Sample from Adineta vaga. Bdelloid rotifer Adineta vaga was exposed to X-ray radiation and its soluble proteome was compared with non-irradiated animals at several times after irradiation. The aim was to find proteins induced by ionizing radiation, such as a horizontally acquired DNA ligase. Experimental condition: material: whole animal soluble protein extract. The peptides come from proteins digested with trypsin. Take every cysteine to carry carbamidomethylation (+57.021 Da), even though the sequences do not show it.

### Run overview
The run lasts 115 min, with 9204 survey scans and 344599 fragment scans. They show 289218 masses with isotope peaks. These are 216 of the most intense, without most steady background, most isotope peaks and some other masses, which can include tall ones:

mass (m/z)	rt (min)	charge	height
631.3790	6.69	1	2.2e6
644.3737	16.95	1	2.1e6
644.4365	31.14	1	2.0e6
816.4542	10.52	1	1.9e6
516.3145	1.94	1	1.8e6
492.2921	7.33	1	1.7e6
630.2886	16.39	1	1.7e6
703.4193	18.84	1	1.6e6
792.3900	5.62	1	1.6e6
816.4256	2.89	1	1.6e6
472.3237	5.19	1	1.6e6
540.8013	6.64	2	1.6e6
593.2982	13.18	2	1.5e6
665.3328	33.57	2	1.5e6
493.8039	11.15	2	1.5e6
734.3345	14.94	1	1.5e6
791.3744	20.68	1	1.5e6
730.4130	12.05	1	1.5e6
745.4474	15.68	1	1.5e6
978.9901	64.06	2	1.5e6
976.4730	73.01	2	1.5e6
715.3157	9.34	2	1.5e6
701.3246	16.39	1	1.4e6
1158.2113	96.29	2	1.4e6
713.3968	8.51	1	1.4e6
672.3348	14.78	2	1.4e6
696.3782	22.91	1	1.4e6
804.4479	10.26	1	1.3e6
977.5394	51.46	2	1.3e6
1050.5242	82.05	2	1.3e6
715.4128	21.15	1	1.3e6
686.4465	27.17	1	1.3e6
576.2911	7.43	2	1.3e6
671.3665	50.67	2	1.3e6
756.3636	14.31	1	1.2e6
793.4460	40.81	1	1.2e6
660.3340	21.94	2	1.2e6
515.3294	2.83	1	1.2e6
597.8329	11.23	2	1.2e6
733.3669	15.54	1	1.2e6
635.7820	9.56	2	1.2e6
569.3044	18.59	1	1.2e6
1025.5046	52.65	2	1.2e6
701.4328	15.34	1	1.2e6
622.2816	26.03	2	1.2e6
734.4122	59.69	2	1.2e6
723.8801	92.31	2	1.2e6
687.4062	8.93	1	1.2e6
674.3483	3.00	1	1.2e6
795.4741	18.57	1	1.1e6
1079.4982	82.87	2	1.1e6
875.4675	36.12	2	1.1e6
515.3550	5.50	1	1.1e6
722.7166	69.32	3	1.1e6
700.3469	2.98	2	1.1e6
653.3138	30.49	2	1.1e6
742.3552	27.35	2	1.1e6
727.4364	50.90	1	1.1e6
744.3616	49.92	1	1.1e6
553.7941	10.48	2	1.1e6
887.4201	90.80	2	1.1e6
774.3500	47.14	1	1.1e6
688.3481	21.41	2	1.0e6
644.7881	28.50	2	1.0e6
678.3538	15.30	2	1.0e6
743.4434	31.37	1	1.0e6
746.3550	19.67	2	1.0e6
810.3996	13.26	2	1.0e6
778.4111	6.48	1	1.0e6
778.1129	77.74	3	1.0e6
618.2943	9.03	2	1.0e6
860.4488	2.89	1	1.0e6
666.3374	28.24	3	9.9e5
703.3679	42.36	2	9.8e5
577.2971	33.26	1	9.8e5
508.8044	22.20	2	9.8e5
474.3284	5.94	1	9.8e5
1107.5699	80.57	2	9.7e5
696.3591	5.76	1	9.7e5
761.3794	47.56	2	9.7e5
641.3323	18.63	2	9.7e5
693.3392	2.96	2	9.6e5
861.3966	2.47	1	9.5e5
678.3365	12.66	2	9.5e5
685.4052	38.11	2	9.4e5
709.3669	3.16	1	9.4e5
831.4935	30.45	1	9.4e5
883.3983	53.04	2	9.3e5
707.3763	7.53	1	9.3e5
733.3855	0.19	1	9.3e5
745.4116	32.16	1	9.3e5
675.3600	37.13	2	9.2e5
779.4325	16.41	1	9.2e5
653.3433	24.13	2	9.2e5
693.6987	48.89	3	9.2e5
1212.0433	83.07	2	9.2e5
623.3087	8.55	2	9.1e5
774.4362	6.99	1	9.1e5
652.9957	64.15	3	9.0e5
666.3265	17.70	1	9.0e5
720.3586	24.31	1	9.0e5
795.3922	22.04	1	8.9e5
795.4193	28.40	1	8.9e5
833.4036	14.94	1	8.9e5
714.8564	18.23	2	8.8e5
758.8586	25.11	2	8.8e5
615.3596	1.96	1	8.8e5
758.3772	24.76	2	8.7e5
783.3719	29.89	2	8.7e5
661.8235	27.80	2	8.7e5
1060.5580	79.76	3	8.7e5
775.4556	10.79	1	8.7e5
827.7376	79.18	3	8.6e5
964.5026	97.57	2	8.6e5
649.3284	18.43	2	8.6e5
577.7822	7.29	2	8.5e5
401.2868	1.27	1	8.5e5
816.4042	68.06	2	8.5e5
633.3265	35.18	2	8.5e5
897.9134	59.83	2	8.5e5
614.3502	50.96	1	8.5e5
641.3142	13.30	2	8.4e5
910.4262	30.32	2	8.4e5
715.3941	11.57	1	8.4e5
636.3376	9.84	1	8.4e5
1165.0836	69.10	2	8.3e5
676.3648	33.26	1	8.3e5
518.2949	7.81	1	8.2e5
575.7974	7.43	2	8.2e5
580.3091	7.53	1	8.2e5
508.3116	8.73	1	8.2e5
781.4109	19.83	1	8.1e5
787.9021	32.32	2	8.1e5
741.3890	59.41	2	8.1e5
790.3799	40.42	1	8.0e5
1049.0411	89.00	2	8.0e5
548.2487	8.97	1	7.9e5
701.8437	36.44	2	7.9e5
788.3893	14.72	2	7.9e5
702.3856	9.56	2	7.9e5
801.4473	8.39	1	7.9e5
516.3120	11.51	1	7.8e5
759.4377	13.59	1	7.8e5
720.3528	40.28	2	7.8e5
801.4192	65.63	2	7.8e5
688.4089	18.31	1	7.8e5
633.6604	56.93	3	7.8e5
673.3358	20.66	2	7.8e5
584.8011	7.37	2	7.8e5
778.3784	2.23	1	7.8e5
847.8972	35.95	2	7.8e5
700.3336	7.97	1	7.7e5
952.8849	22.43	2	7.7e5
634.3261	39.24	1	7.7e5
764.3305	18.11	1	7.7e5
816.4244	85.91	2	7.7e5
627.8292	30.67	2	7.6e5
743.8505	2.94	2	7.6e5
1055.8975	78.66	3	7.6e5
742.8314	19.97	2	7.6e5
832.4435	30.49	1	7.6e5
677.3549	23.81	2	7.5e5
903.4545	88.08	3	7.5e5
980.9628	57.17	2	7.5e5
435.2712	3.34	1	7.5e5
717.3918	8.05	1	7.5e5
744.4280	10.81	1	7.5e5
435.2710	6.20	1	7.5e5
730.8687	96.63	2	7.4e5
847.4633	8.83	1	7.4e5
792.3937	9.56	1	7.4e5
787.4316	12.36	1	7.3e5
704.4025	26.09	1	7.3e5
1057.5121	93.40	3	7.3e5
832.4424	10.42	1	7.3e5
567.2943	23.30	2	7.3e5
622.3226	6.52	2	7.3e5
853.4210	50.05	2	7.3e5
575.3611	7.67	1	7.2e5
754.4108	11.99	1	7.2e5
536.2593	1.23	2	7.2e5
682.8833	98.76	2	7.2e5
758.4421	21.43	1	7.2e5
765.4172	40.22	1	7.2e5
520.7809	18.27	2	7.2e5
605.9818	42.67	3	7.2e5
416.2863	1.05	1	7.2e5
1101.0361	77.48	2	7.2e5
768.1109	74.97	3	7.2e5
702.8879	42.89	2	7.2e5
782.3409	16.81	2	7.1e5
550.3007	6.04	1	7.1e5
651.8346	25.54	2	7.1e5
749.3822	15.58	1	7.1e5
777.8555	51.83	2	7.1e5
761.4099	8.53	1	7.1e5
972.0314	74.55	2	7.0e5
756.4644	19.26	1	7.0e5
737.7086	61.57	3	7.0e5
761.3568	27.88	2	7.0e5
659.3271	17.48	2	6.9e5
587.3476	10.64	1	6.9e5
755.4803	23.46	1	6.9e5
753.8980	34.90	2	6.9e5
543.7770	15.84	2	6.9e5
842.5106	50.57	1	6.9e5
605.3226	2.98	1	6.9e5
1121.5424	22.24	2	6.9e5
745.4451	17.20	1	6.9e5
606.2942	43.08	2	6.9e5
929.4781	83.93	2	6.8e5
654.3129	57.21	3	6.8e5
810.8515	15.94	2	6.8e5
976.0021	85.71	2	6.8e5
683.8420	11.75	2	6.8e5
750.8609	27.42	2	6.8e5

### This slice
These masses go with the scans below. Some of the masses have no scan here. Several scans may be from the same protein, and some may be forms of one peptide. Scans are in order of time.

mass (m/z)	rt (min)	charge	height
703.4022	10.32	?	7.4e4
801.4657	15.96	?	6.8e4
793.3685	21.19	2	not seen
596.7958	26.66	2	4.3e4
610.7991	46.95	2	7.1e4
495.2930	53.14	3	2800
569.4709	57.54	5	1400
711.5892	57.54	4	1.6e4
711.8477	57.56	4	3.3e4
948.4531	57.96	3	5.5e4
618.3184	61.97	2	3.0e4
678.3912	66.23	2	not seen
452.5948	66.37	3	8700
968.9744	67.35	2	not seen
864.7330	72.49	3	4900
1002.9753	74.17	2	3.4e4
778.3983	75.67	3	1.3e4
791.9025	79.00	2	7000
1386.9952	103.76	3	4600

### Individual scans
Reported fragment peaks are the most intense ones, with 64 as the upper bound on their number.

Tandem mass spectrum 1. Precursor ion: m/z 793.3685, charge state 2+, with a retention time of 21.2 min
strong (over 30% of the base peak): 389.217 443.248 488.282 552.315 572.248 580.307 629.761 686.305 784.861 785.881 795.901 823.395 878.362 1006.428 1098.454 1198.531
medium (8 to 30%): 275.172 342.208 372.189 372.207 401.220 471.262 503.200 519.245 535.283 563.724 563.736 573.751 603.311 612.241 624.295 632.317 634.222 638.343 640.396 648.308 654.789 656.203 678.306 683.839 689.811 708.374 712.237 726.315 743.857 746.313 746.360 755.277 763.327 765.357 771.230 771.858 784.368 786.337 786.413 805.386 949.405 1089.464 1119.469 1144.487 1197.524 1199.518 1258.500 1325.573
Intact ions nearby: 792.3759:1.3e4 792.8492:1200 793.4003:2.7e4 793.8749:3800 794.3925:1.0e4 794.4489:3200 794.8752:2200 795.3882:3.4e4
Ion assignments: {"y10++": 572.248, "y9": 1006.428, "y12++": 686.305, "y11++": 629.761, "precursor-NH3++": 784.861, "y4": 488.282, "y3": 389.217, "a5": 552.315, "b10": 1098.454, "b4": 443.248, "y7": 878.362, "b8": 823.395, "b5": 580.307, "y3-NH3": 372.189, "b12": 1325.573, "b11": 1197.524, "y4-NH3": 471.262, "y11": 1258.500, "y8": 949.405, "y5": 603.311, "y6": 763.327, "b7": 708.374, "precursor-H2O++": 784.368, "b8-H2O": 805.386, "y10-NH3++": 563.736, "b12-NH3++": 654.789, "y6-NH3": 746.313}
Plausible peptides: {"TLIDHGADCDVQNK": "very high"}
Source protein: Uncharacterized protein (EDS130_LOCUS13290, A0A814EM07, Adineta ricciae)

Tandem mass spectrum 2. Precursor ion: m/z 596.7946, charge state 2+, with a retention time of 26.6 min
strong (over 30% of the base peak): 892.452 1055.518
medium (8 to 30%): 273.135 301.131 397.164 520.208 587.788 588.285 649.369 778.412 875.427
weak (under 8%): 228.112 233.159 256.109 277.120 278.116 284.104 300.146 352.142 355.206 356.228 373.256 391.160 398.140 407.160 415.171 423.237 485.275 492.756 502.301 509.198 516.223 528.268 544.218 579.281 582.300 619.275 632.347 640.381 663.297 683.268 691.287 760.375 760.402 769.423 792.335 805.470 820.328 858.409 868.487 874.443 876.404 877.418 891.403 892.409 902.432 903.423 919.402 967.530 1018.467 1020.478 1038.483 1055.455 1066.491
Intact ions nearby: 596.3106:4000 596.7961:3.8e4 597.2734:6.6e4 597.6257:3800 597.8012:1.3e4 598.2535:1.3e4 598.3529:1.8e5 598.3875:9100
Ion assignments: {"y7": 892.452, "y8": 1055.518, "b2": 301.131, "a2": 273.135, "y5": 649.369, "y6": 778.412, "precursor-NH3++": 588.285, "precursor-H2O++": 587.788, "b3-H2O": 397.164, "y7-NH3": 875.427, "int NEFE": 520.208, "b4": 544.218, "b6": 820.328, "y4": 502.301, "y3": 373.256, "b7": 919.402, "y6-H2O": 760.402, "b5": 691.287, "b3": 415.171, "y7-H2O": 874.443, "a4": 516.223, "y8-NH3": 1038.483, "int NEF": 391.160, "int YN": 278.116, "int EF": 277.120, "y3-NH3": 356.228, "y5-NH3": 632.347, "b8": 1018.467, "int YNE": 407.160, "y4-NH3": 485.275, "y8++": 528.268, "a7": 891.403, "a6": 792.335}
Plausible peptides: {"HYNEFEVVR": "very high"}
Source protein: Protein phosphatase inhibitor 2 (XAT740_LOCUS25696, A0A814Z4S8, Adineta ricciae)

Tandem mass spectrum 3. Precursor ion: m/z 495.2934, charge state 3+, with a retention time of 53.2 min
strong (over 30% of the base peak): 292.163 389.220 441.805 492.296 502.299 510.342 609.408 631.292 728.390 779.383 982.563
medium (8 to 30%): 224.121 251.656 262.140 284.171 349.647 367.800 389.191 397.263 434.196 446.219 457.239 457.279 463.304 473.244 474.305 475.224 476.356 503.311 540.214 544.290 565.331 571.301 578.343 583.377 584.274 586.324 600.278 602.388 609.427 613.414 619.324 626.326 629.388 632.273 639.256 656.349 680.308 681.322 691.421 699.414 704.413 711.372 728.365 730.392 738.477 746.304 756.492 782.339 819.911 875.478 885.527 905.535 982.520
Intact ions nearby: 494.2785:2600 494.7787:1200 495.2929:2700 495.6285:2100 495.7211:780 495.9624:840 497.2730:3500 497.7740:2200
Ion assignments: {"b4": 502.299, "b3": 389.220, "y4": 510.342, "y5": 609.408, "b2": 292.163, "b6": 728.390, "y8": 982.563, "a4": 474.305, "y7": 885.527, "int PEFVI": 586.324, "b4++": 251.656, "y2": 284.171, "int VIIH": 463.304, "int PEFV": 473.244, "y3": 397.263, "b7": 875.478, "b6-NH3": 711.372}
Plausible peptides: {"KYPLPEFVIIHK": "very high"}
Source protein: Isoleucine--tRNA ligase, cytoplasmic (EDS130_LOCUS36603, A0A815LMD6, Adineta ricciae)

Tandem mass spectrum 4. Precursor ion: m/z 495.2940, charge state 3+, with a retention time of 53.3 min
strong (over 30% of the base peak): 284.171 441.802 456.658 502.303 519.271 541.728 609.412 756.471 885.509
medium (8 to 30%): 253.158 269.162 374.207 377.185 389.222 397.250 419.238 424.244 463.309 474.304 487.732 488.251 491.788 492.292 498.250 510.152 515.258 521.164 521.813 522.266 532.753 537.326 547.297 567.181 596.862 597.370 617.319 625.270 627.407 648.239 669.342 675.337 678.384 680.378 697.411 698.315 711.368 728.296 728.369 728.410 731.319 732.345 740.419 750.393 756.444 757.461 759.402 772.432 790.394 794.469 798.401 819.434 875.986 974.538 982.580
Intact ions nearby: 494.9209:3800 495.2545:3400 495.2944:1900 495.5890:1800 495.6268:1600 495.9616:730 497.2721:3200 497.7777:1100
Same precursor as scan 3 and at about the same time. Shared peaks include scan 3's b3, b4, y2, y5, y7 and y8.
Ion assignments: {"y5": 609.412, "b4": 502.303, "y2": 284.171, "y6": 756.471, "y7": 885.509, "y11++": 678.384, "b3": 389.222, "b6-NH3": 711.368, "y3": 397.250, "b6": 728.410, "y8++ 13C": 492.292, "int YPL": 374.207, "y8": 982.580, "y8++": 491.788, "y10++": 596.862, "b8": 974.538}
Plausible peptides: {"KYPLPEFVIIHK": "very high"}
Source protein: Isoleucine--tRNA ligase, cytoplasmic (EDS130_LOCUS36603, A0A815LMD6, Adineta ricciae)

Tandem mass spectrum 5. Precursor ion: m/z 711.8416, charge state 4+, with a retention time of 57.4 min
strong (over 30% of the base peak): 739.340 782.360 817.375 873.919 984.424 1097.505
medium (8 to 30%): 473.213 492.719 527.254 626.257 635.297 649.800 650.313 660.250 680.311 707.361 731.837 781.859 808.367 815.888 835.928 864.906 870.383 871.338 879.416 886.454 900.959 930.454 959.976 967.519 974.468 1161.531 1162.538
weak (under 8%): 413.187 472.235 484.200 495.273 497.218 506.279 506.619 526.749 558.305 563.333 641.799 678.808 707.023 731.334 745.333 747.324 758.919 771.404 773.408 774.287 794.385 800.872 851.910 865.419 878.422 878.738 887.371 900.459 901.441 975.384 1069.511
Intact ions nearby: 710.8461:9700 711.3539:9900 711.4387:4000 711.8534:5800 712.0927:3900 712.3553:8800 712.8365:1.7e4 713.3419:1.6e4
Ion assignments: {"y14++": 817.375, "b8": 984.424, "y15++": 873.919, "y13++ 13C": 782.360, "b6": 739.340, "b9": 1097.505, "y10 13C": 1162.538, "y13++": 781.859, "b7": 870.383, "b8++": 492.719, "y10": 1161.531, "y14-H2O++": 808.367, "y5": 635.297, "b17-H2O++": 974.468, "int ATYH": 473.213, "y12++ 13C": 731.837, "int PHFDE": 626.257, "y11++": 649.800, "y16++": 930.454, "y15-H2O++": 864.906, "a9": 1069.511, "b4": 495.273, "y7": 878.422, "y4": 472.235, "y12++": 731.334, "b8-NH3++": 484.200, "int PHFD": 497.218}
Plausible peptides: {"IPHFDEMNIIATYHPADKDYGHMK at M+1": "very high"}
Source protein: Protein phosphatase inhibitor 2 (XAT740_LOCUS25696, A0A814Z4S8, Adineta ricciae)

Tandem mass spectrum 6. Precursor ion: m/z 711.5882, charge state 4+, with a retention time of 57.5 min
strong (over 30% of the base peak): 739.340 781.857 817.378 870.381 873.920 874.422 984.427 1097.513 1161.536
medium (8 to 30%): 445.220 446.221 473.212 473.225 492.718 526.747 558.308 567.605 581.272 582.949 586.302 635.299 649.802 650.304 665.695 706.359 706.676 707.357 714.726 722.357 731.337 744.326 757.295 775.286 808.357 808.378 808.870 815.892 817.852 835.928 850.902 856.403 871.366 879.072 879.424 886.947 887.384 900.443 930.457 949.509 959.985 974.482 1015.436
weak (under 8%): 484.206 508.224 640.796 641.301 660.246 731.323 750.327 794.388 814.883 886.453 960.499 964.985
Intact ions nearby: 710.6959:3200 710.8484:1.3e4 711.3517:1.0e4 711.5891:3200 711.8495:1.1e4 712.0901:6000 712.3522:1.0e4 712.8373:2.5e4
Ion assignments: {"y14++": 817.378, "b8": 984.427, "y15++ 13C": 874.422, "y15++": 873.920, "b6": 739.340, "y10": 1161.536, "y13++": 781.857, "b9": 1097.513, "b7": 870.381, "b8++": 492.718, "y10++": 581.272, "y5": 635.299, "y12++": 731.337, "y14-H2O++": 808.378, "y11++ 13C": 650.304, "y14-NH3++": 808.870, "int PHFDEM": 757.295, "y15+++": 582.949, "y16++": 930.457, "y11++": 649.802, "y6": 750.327, "y11-H2O++ 13C": 641.301, "b8-NH3++": 484.206, "y11-H2O++": 640.796}
Plausible peptides: {"IPHFDEMNIIATYHPADKDYGHMK": "high"}
Source protein: Protein phosphatase inhibitor 2 (XAT740_LOCUS25696, A0A814Z4S8, Adineta ricciae)

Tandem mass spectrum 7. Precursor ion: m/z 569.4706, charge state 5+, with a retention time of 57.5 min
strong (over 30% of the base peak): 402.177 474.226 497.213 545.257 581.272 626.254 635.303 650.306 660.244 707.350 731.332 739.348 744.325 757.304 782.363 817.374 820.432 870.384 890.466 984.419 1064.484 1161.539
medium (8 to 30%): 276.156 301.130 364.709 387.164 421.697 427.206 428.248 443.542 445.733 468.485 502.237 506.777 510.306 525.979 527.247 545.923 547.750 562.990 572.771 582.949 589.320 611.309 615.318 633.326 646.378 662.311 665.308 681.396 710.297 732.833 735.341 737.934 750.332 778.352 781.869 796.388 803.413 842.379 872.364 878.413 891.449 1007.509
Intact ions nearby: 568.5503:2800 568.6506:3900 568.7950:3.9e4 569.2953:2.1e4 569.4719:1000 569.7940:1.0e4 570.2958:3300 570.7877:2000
The same neutral mass as scan 6, in a different charge state and at about the same time. Shared peaks include that scan's y5, y6, y10, y10++, y12++, y13++, y14++ and y15+++.
Ion assignments: {"y14++": 817.374, "b6": 739.348, "int PHFD": 497.213, "y10": 1161.539, "b8": 984.419, "y5": 635.303, "b7": 870.384, "y10++": 581.272, "int PHFDEM": 757.304, "int PHFDE": 626.254, "y12++": 731.332, "int TYH": 402.177, "y14+++": 545.257, "y9": 1064.484, "y6": 750.332, "y7": 878.413, "int PADKD": 527.247, "y15+++": 582.949, "y13++": 781.869}
Plausible peptides: {"IPHFDEMNIIATYHPADKDYGHMK": "very high"}
Source protein: Protein phosphatase inhibitor 2 (XAT740_LOCUS25696, A0A814Z4S8, Adineta ricciae)

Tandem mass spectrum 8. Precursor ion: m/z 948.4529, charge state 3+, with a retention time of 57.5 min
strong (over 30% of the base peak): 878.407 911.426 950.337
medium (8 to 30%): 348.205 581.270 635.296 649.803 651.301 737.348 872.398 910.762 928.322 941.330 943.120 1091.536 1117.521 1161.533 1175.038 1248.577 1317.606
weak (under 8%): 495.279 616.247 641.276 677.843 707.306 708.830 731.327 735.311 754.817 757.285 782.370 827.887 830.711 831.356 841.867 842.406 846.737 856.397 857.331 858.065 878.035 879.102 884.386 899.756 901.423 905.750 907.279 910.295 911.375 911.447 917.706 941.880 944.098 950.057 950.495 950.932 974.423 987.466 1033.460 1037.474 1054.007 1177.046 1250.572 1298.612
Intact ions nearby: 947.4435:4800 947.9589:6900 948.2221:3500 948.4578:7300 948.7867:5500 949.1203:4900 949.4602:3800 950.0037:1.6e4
The same neutral mass as scan 6, at another charge and at about the same time. Recurring here: that scan's y5, y10, y10++, y11++ and y12++.
Ion assignments: {"y7": 878.407, "y10": 1161.533, "y10++": 581.270, "y5": 635.296, "y21++": 1248.577, "y11++": 649.803, "b3": 348.205, "y20++": 1175.038, "y19++": 1117.521, "b4": 495.279, "y12++": 731.327, "y11": 1298.612, "y17++": 987.466, "y11-NH3++": 641.276}
Plausible peptides: {"IPHFDEMNIIATYHPADKDYGHMK": "high"}
Source protein: Protein phosphatase inhibitor 2 (XAT740_LOCUS25696, A0A814Z4S8, Adineta ricciae)

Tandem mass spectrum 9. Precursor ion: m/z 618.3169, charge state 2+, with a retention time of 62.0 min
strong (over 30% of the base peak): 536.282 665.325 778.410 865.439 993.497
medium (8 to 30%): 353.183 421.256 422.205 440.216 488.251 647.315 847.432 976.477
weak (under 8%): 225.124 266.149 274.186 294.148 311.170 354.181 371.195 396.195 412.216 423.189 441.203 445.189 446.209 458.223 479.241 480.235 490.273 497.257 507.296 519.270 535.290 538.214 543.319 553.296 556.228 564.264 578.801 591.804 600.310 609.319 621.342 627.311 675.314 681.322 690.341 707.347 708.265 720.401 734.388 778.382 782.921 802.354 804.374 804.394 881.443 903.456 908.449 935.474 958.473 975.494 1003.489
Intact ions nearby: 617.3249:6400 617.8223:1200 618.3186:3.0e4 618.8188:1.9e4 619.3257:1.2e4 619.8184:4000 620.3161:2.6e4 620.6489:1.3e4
Ion assignments: {"y7": 865.439, "y5": 665.325, "y8": 993.497, "y6": 778.410, "y4": 536.282, "y8-H2O++": 488.251, "y8-NH3": 976.477, "y3": 421.256, "y5-H2O": 647.315, "b4-H2O": 440.216, "y7-H2O": 847.432, "b3-H2O": 353.183, "b2-H2O": 225.124, "y8-H2O": 975.494, "y8++": 497.257, "y2": 274.186, "b4": 458.223, "b3": 371.195, "int SLED": 445.189, "b5-H2O": 553.296, "b4-NH3": 441.203, "precursor-H2O++": 609.319}
Plausible peptides: {"ELQSLEDFVR": "very high"}
Source protein: Isoleucine--tRNA ligase, cytoplasmic (EDS130_LOCUS36603, A0A815LMD6, Adineta ricciae)

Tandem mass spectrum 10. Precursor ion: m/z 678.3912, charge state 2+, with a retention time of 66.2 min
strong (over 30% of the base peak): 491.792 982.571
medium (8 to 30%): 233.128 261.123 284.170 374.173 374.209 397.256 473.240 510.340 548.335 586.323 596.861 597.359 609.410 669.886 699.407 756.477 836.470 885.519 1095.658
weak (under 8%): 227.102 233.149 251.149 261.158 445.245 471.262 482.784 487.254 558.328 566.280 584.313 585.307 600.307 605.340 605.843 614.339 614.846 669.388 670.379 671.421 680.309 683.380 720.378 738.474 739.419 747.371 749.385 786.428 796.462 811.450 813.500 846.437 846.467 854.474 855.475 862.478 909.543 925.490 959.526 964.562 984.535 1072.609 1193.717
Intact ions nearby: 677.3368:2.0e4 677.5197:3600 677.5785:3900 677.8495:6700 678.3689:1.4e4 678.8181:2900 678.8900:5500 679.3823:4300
Compared with scan 3, this peptide measures about 128.09 Da lighter. Shared peaks include scan 3's y2, y3, y4, y5, y7 and y8. Moved by the same mass: that scan's b3 to 261.123 (b2 here), b4 to 374.209 (b3 here), b6 to 600.307 (b5 here), b7 to 747.371 (b6 here).
Ion assignments: {"y8": 982.571, "y8++": 491.792, "int PEFVI": 586.323, "b2": 261.123, "y10++ 13C": 597.359, "y10++": 596.861, "b3": 374.209, "y9": 1095.658, "y6": 756.477, "y9++": 548.335, "int PEFVII": 699.407, "y2": 284.170, "a2": 233.128, "y3": 397.256, "y4": 510.340, "y7": 885.519, "int PEFV": 473.240, "precursor-NH3++": 669.886, "y5": 609.410, "int PEF": 374.173, "b8": 959.526, "b7": 846.437, "precursor-H2O++": 669.388, "b9": 1072.609, "b10++ 13C": 605.843, "b10++": 605.340, "y8-H2O++": 482.784, "int PLPEFV": 683.380, "y8-H2O": 964.562, "b6": 747.371, "b4": 471.262, "int PE": 227.102, "int IH": 251.149, "int LPEF": 487.254, "b5": 600.307, "int PLPEF": 584.313}
Plausible peptides: {"YPLPEFVIIHK": "very high"}
Source protein: Isoleucine--tRNA ligase, cytoplasmic (EDS130_LOCUS36603, A0A815LMD6, Adineta ricciae)

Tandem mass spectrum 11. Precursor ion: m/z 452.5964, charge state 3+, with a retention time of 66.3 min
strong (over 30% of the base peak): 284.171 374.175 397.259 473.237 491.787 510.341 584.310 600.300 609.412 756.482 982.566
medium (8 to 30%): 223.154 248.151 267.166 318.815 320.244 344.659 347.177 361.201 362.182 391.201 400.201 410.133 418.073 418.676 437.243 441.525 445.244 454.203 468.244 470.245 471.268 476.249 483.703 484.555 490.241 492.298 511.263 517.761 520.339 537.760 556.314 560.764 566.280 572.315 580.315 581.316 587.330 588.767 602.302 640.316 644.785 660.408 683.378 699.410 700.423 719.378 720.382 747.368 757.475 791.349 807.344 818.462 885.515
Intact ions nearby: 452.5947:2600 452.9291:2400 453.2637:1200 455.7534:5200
The same neutral mass as scan 10, in a different charge state and at about the same time. Shared peaks include scan 10's y2, y3, y4, y5, y6, y7, y8 and y8++.
Ion assignments: {"y4": 510.341, "b5": 600.300, "y8++": 491.787, "y2": 284.171, "y5": 609.412, "y3": 397.259, "y8": 982.566, "y6": 756.482, "int PEFV": 473.237, "int PLPEF": 584.310, "b6": 747.368, "y7": 885.515, "a6": 719.378, "int PEFVII": 699.410, "int PLPEFV": 683.378}
Plausible peptides: {"YPLPEFVIIHK": "very high"}
Source protein: Isoleucine--tRNA ligase, cytoplasmic (EDS130_LOCUS36603, A0A815LMD6, Adineta ricciae)

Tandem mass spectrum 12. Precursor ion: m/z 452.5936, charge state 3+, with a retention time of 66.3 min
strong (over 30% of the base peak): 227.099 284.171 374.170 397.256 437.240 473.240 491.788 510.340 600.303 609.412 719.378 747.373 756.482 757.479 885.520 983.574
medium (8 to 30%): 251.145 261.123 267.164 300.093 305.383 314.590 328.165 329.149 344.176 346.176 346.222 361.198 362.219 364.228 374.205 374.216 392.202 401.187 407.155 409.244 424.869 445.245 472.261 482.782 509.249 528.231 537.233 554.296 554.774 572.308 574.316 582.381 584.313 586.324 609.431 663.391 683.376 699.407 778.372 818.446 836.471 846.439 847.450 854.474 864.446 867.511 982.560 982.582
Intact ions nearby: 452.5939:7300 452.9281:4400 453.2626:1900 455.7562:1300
Same precursor as scan 11 and at about the same time. The peaks in common include that scan's y2, y3, y4, y5, y6, y7, y8 and y8++.
Ion assignments: {"y2": 284.171, "y4": 510.340, "b5": 600.303, "y5": 609.412, "b6": 747.373, "int PEF": 374.170, "y8++": 491.788, "y7": 885.520, "int PLPE": 437.240, "y3": 397.256, "int PEFV": 473.240, "a6": 719.378, "y6": 756.482, "y8": 982.582, "a5": 572.308, "int PEFVII": 699.407, "b3": 374.205, "int PLPEFV": 683.376, "y7-H2O": 867.511, "int PEFVI": 586.324, "a7": 818.446, "b2": 261.123, "y8-H2O++": 482.782, "b7": 846.439}
Plausible peptides: {"YPLPEFVIIHK": "high"}
Source protein: Isoleucine--tRNA ligase, cytoplasmic (EDS130_LOCUS36603, A0A815LMD6, Adineta ricciae)

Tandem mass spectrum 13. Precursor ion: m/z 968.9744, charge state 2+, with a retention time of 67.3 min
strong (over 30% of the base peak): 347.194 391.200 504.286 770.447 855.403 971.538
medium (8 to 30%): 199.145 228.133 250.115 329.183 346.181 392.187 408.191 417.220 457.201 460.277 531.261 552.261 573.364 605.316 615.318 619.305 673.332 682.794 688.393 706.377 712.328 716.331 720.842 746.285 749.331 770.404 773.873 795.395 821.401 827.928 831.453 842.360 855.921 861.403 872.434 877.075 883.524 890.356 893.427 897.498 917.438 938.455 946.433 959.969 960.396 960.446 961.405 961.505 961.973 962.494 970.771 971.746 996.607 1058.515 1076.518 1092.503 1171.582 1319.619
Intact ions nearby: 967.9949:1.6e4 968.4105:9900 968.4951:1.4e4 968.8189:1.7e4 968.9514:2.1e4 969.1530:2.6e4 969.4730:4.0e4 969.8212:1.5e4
Ion assignments: {"b3": 391.200, "y3": 347.194, "b4": 504.286, "y14++": 855.403, "y4": 460.277, "b5": 619.305, "y9": 1076.518, "precursor-H2O++": 959.969, "b2": 228.133, "b7": 861.403, "y8": 961.505, "y6": 688.393, "y5": 573.364, "y9-H2O": 1058.515, "precursor-NH3++": 960.446, "y3-H2O": 329.183, "b6-NH3": 716.331, "y13++": 773.873}
Plausible peptides: {"INYIDNQDCIDLIEAK": "very high"}
Source protein: Unconventional myosin-VI (IZO911_LOCUS8751, A0A818MYA3, Adineta steineri)

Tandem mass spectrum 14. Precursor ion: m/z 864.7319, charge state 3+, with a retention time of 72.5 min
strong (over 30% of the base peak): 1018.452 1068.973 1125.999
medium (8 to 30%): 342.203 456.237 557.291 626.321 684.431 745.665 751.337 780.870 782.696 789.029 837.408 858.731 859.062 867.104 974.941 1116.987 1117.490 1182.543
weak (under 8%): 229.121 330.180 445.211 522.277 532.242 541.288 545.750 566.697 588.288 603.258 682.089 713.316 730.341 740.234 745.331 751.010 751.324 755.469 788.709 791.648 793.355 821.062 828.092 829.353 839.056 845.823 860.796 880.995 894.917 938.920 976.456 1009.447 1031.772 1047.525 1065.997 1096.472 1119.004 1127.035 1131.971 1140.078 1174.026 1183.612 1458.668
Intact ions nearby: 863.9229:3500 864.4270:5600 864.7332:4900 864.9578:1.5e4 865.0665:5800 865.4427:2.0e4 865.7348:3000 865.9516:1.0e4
Ion assignments: {"y18++": 1125.999, "y16++": 1018.452, "y17++": 1068.973, "precursor-NH3+++": 859.062, "y15++": 974.941, "y18-NH3++": 1117.490, "b5": 557.291, "y19++": 1182.543, "y12++": 780.870, "b3": 342.203, "precursor-H2O+++": 858.731, "y18-H2O++": 1116.987, "y13++": 837.408, "b6-H2O": 626.321, "b4": 456.237, "y14++": 894.917, "y9++": 603.258, "b2": 229.121, "y4": 588.288, "y19-NH3++": 1174.026, "y16-H2O++": 1009.447}
Plausible peptides: {"DLINTSCDLELLEACKEEFHR": "high"}
Source protein: Unconventional myosin-VI (IZO911_LOCUS8751, A0A818MYA3, Adineta steineri)

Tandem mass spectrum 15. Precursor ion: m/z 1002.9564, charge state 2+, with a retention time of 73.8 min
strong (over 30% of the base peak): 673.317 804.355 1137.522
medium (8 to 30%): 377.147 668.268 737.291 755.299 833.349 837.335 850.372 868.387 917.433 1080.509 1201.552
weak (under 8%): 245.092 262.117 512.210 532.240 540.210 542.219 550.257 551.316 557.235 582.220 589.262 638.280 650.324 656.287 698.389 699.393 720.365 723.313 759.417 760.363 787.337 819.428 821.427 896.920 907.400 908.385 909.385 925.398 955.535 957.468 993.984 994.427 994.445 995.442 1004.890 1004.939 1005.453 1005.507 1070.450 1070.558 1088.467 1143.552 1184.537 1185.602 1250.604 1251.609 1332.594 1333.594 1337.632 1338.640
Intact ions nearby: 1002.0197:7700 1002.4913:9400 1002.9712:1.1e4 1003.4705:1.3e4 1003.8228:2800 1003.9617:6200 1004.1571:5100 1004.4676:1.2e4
Ion assignments: {"y6": 673.317, "y7": 804.355, "y10": 1137.522, "b5": 668.268, "b7-H2O": 850.372, "y8": 917.433, "b3": 377.147, "b6-H2O": 737.291, "b10": 1201.552, "y9": 1080.509, "b6": 755.299, "b7": 868.387, "b4": 540.210, "y6-NH3": 656.287, "y9-NH3++": 532.240, "y12 13C": 1338.640, "y12": 1337.632, "y11 13C": 1251.609, "b9": 1088.467, "b2": 262.117, "b8": 925.398, "y11": 1250.604, "b8-H2O": 907.400, "y7-NH3": 787.337, "a4": 512.210, "b10-NH3": 1184.537, "b11 13C": 1333.594, "b9-H2O": 1070.450, "b2-NH3": 245.092, "b8-NH3 13C": 909.385, "b11": 1332.594, "b8-NH3": 908.385, "precursor-NH3++": 994.445}
Plausible peptides: {"NFDYQSIGYLMPEKDGQ": "very high"}
Source protein: Uncharacterized protein (EDS130_LOCUS13290, A0A814EM07, Adineta ricciae)

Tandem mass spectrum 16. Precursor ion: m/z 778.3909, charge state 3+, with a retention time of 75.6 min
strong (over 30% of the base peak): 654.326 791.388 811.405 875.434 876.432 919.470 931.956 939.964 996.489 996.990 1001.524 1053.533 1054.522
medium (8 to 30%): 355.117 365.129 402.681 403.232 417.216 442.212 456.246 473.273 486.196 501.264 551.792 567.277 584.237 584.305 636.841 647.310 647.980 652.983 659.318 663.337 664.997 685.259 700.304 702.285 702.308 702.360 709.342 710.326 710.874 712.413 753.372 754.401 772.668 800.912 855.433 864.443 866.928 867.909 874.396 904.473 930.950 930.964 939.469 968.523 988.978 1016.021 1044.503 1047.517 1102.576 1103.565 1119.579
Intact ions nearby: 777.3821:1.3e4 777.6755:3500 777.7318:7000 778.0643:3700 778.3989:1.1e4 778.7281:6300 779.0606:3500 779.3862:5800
Ion assignments: {"y17++ 13C": 996.990, "y8": 1001.524, "y6": 791.388, "y17++": 996.489, "y14++": 811.405, "y16++ 13C": 939.964, "y15++": 875.434, "y5": 654.326, "y11++": 636.841, "y16++": 939.469, "y15-NH3++": 866.928, "y9": 1102.576, "b5": 584.305, "y18+++": 702.360, "y18-NH3++": 1044.503, "y9++": 551.792, "int NQQD": 486.196, "y8++": 501.264, "b5-NH3": 567.277, "y7": 904.473, "y16-NH3++": 930.950, "b4": 456.246}
Plausible peptides: {"DIINQQDSFGLTPLHYACIK": "very high"}
Source protein: Uncharacterized protein (EDS130_LOCUS13290, A0A814EM07, Adineta ricciae)

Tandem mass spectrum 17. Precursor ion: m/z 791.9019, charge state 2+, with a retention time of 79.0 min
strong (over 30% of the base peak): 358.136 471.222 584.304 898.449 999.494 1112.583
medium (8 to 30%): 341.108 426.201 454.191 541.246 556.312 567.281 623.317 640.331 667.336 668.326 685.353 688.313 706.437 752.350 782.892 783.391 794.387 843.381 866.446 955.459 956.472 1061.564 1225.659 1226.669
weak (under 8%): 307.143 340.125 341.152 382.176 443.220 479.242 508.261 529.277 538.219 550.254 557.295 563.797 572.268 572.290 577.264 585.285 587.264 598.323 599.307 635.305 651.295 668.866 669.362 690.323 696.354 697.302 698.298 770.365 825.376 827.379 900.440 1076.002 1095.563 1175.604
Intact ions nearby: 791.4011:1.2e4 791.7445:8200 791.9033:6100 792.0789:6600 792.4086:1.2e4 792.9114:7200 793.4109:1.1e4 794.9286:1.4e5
Ion assignments: {"y7": 898.449, "y8": 999.494, "b3": 358.136, "b4": 471.222, "y9": 1112.583, "b5": 584.304, "b6": 685.353, "b6-NH3": 668.326, "b4-NH3": 454.191, "y5": 688.313, "y4": 541.246, "precursor-NH3++": 783.391, "b5-NH3": 567.281, "y10 13C": 1226.669, "b6-H2O": 667.336, "b3-NH3": 341.108, "a5": 556.312, "precursor-H2O++": 782.892, "y10": 1225.659, "b3-H2O": 340.125, "int FYA": 382.176, "y2": 307.143, "y9-NH3": 1095.563}
Plausible peptides: {"DNQLLTPLFYACK": "very high"}
Source protein: Uncharacterized protein (EDS130_LOCUS13290, A0A814EM07, Adineta ricciae)
Likely also present: QQTLEDQIVAANPVLEAYGNAK, 3+, precursor 791.41. Ions: y6 623.317, b7 843.381, b8 956.472, y10 1061.564, y11 1175.604

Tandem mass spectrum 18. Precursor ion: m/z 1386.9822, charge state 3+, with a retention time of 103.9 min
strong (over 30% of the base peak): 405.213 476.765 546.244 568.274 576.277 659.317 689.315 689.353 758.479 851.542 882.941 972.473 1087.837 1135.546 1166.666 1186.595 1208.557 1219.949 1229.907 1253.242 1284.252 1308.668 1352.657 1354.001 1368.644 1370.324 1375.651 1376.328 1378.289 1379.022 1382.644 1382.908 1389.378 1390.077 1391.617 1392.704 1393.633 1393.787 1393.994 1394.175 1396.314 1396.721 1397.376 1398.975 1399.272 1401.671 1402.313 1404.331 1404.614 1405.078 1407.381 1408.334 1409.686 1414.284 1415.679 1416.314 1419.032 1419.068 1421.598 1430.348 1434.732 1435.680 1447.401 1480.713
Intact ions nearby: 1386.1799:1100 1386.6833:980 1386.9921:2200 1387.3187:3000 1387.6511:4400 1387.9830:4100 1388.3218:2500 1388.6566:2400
Ion assignments: no ion series assigned
Plausible peptides: not identified

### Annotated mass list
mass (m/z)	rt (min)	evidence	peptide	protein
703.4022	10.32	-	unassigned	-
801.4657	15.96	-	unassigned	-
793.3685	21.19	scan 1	TLIDHGADCDVQNK	Uncharacterized protein (A0A814EM07)
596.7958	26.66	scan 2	HYNEFEVVR	Protein phosphatase inhibitor 2 (A0A814Z4S8)
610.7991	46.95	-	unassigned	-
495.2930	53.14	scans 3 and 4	KYPLPEFVIIHK	Isoleucine--tRNA ligase, cytoplasmic (A0A815LMD6)
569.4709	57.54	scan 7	IPHFDEMNIIATYHPADKDYGHMK	Protein phosphatase inhibitor 2 (A0A814Z4S8)
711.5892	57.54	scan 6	IPHFDEMNIIATYHPADKDYGHMK	Protein phosphatase inhibitor 2 (A0A814Z4S8)
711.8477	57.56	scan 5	IPHFDEMNIIATYHPADKDYGHMK at M+1	Protein phosphatase inhibitor 2 (A0A814Z4S8)
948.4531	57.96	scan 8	IPHFDEMNIIATYHPADKDYGHMK	Protein phosphatase inhibitor 2 (A0A814Z4S8)
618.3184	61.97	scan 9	ELQSLEDFVR	Isoleucine--tRNA ligase, cytoplasmic (A0A815LMD6)
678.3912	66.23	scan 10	YPLPEFVIIHK	Isoleucine--tRNA ligase, cytoplasmic (A0A815LMD6)
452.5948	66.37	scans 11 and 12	YPLPEFVIIHK	Isoleucine--tRNA ligase, cytoplasmic (A0A815LMD6)
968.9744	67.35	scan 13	INYIDNQDCIDLIEAK	Unconventional myosin-VI (A0A818MYA3)
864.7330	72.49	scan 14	DLINTSCDLELLEACKEEFHR	Unconventional myosin-VI (A0A818MYA3)
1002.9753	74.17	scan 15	NFDYQSIGYLMPEKDGQ	Uncharacterized protein (A0A814EM07)
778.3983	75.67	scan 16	DIINQQDSFGLTPLHYACIK	Uncharacterized protein (A0A814EM07)
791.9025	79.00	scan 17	DNQLLTPLFYACK	Uncharacterized protein (A0A814EM07)
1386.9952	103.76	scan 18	unassigned	-

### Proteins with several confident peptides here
- Scans 1, 15, 16 and 17: 4 peptides of Uncharacterized protein (EDS130_LOCUS13290, A0A814EM07, Adineta ricciae). These scans cover residues 99-111, 120-133, 420-436 and 478-497 of its 1002 residues.
- Scans 2, 5, 6, 7 and 8: 2 peptides of Protein phosphatase inhibitor 2 (XAT740_LOCUS25696, A0A814Z4S8, Adineta ricciae). These scans cover residues 64-87 and 165-173 of its 289 residues.
- Scans 3, 4, 9, 10, 11 and 12: 3 peptides of Isoleucine--tRNA ligase, cytoplasmic (EDS130_LOCUS36603, A0A815LMD6, Adineta ricciae). These scans cover residues 855-866 and 873-882 of its 1496 residues.
- Scans 13 and 14: 2 peptides of Unconventional myosin-VI (IZO911_LOCUS8751, A0A818MYA3, Adineta steineri). These scans cover residues 515-530 and 1058-1078 of its 1298 residues.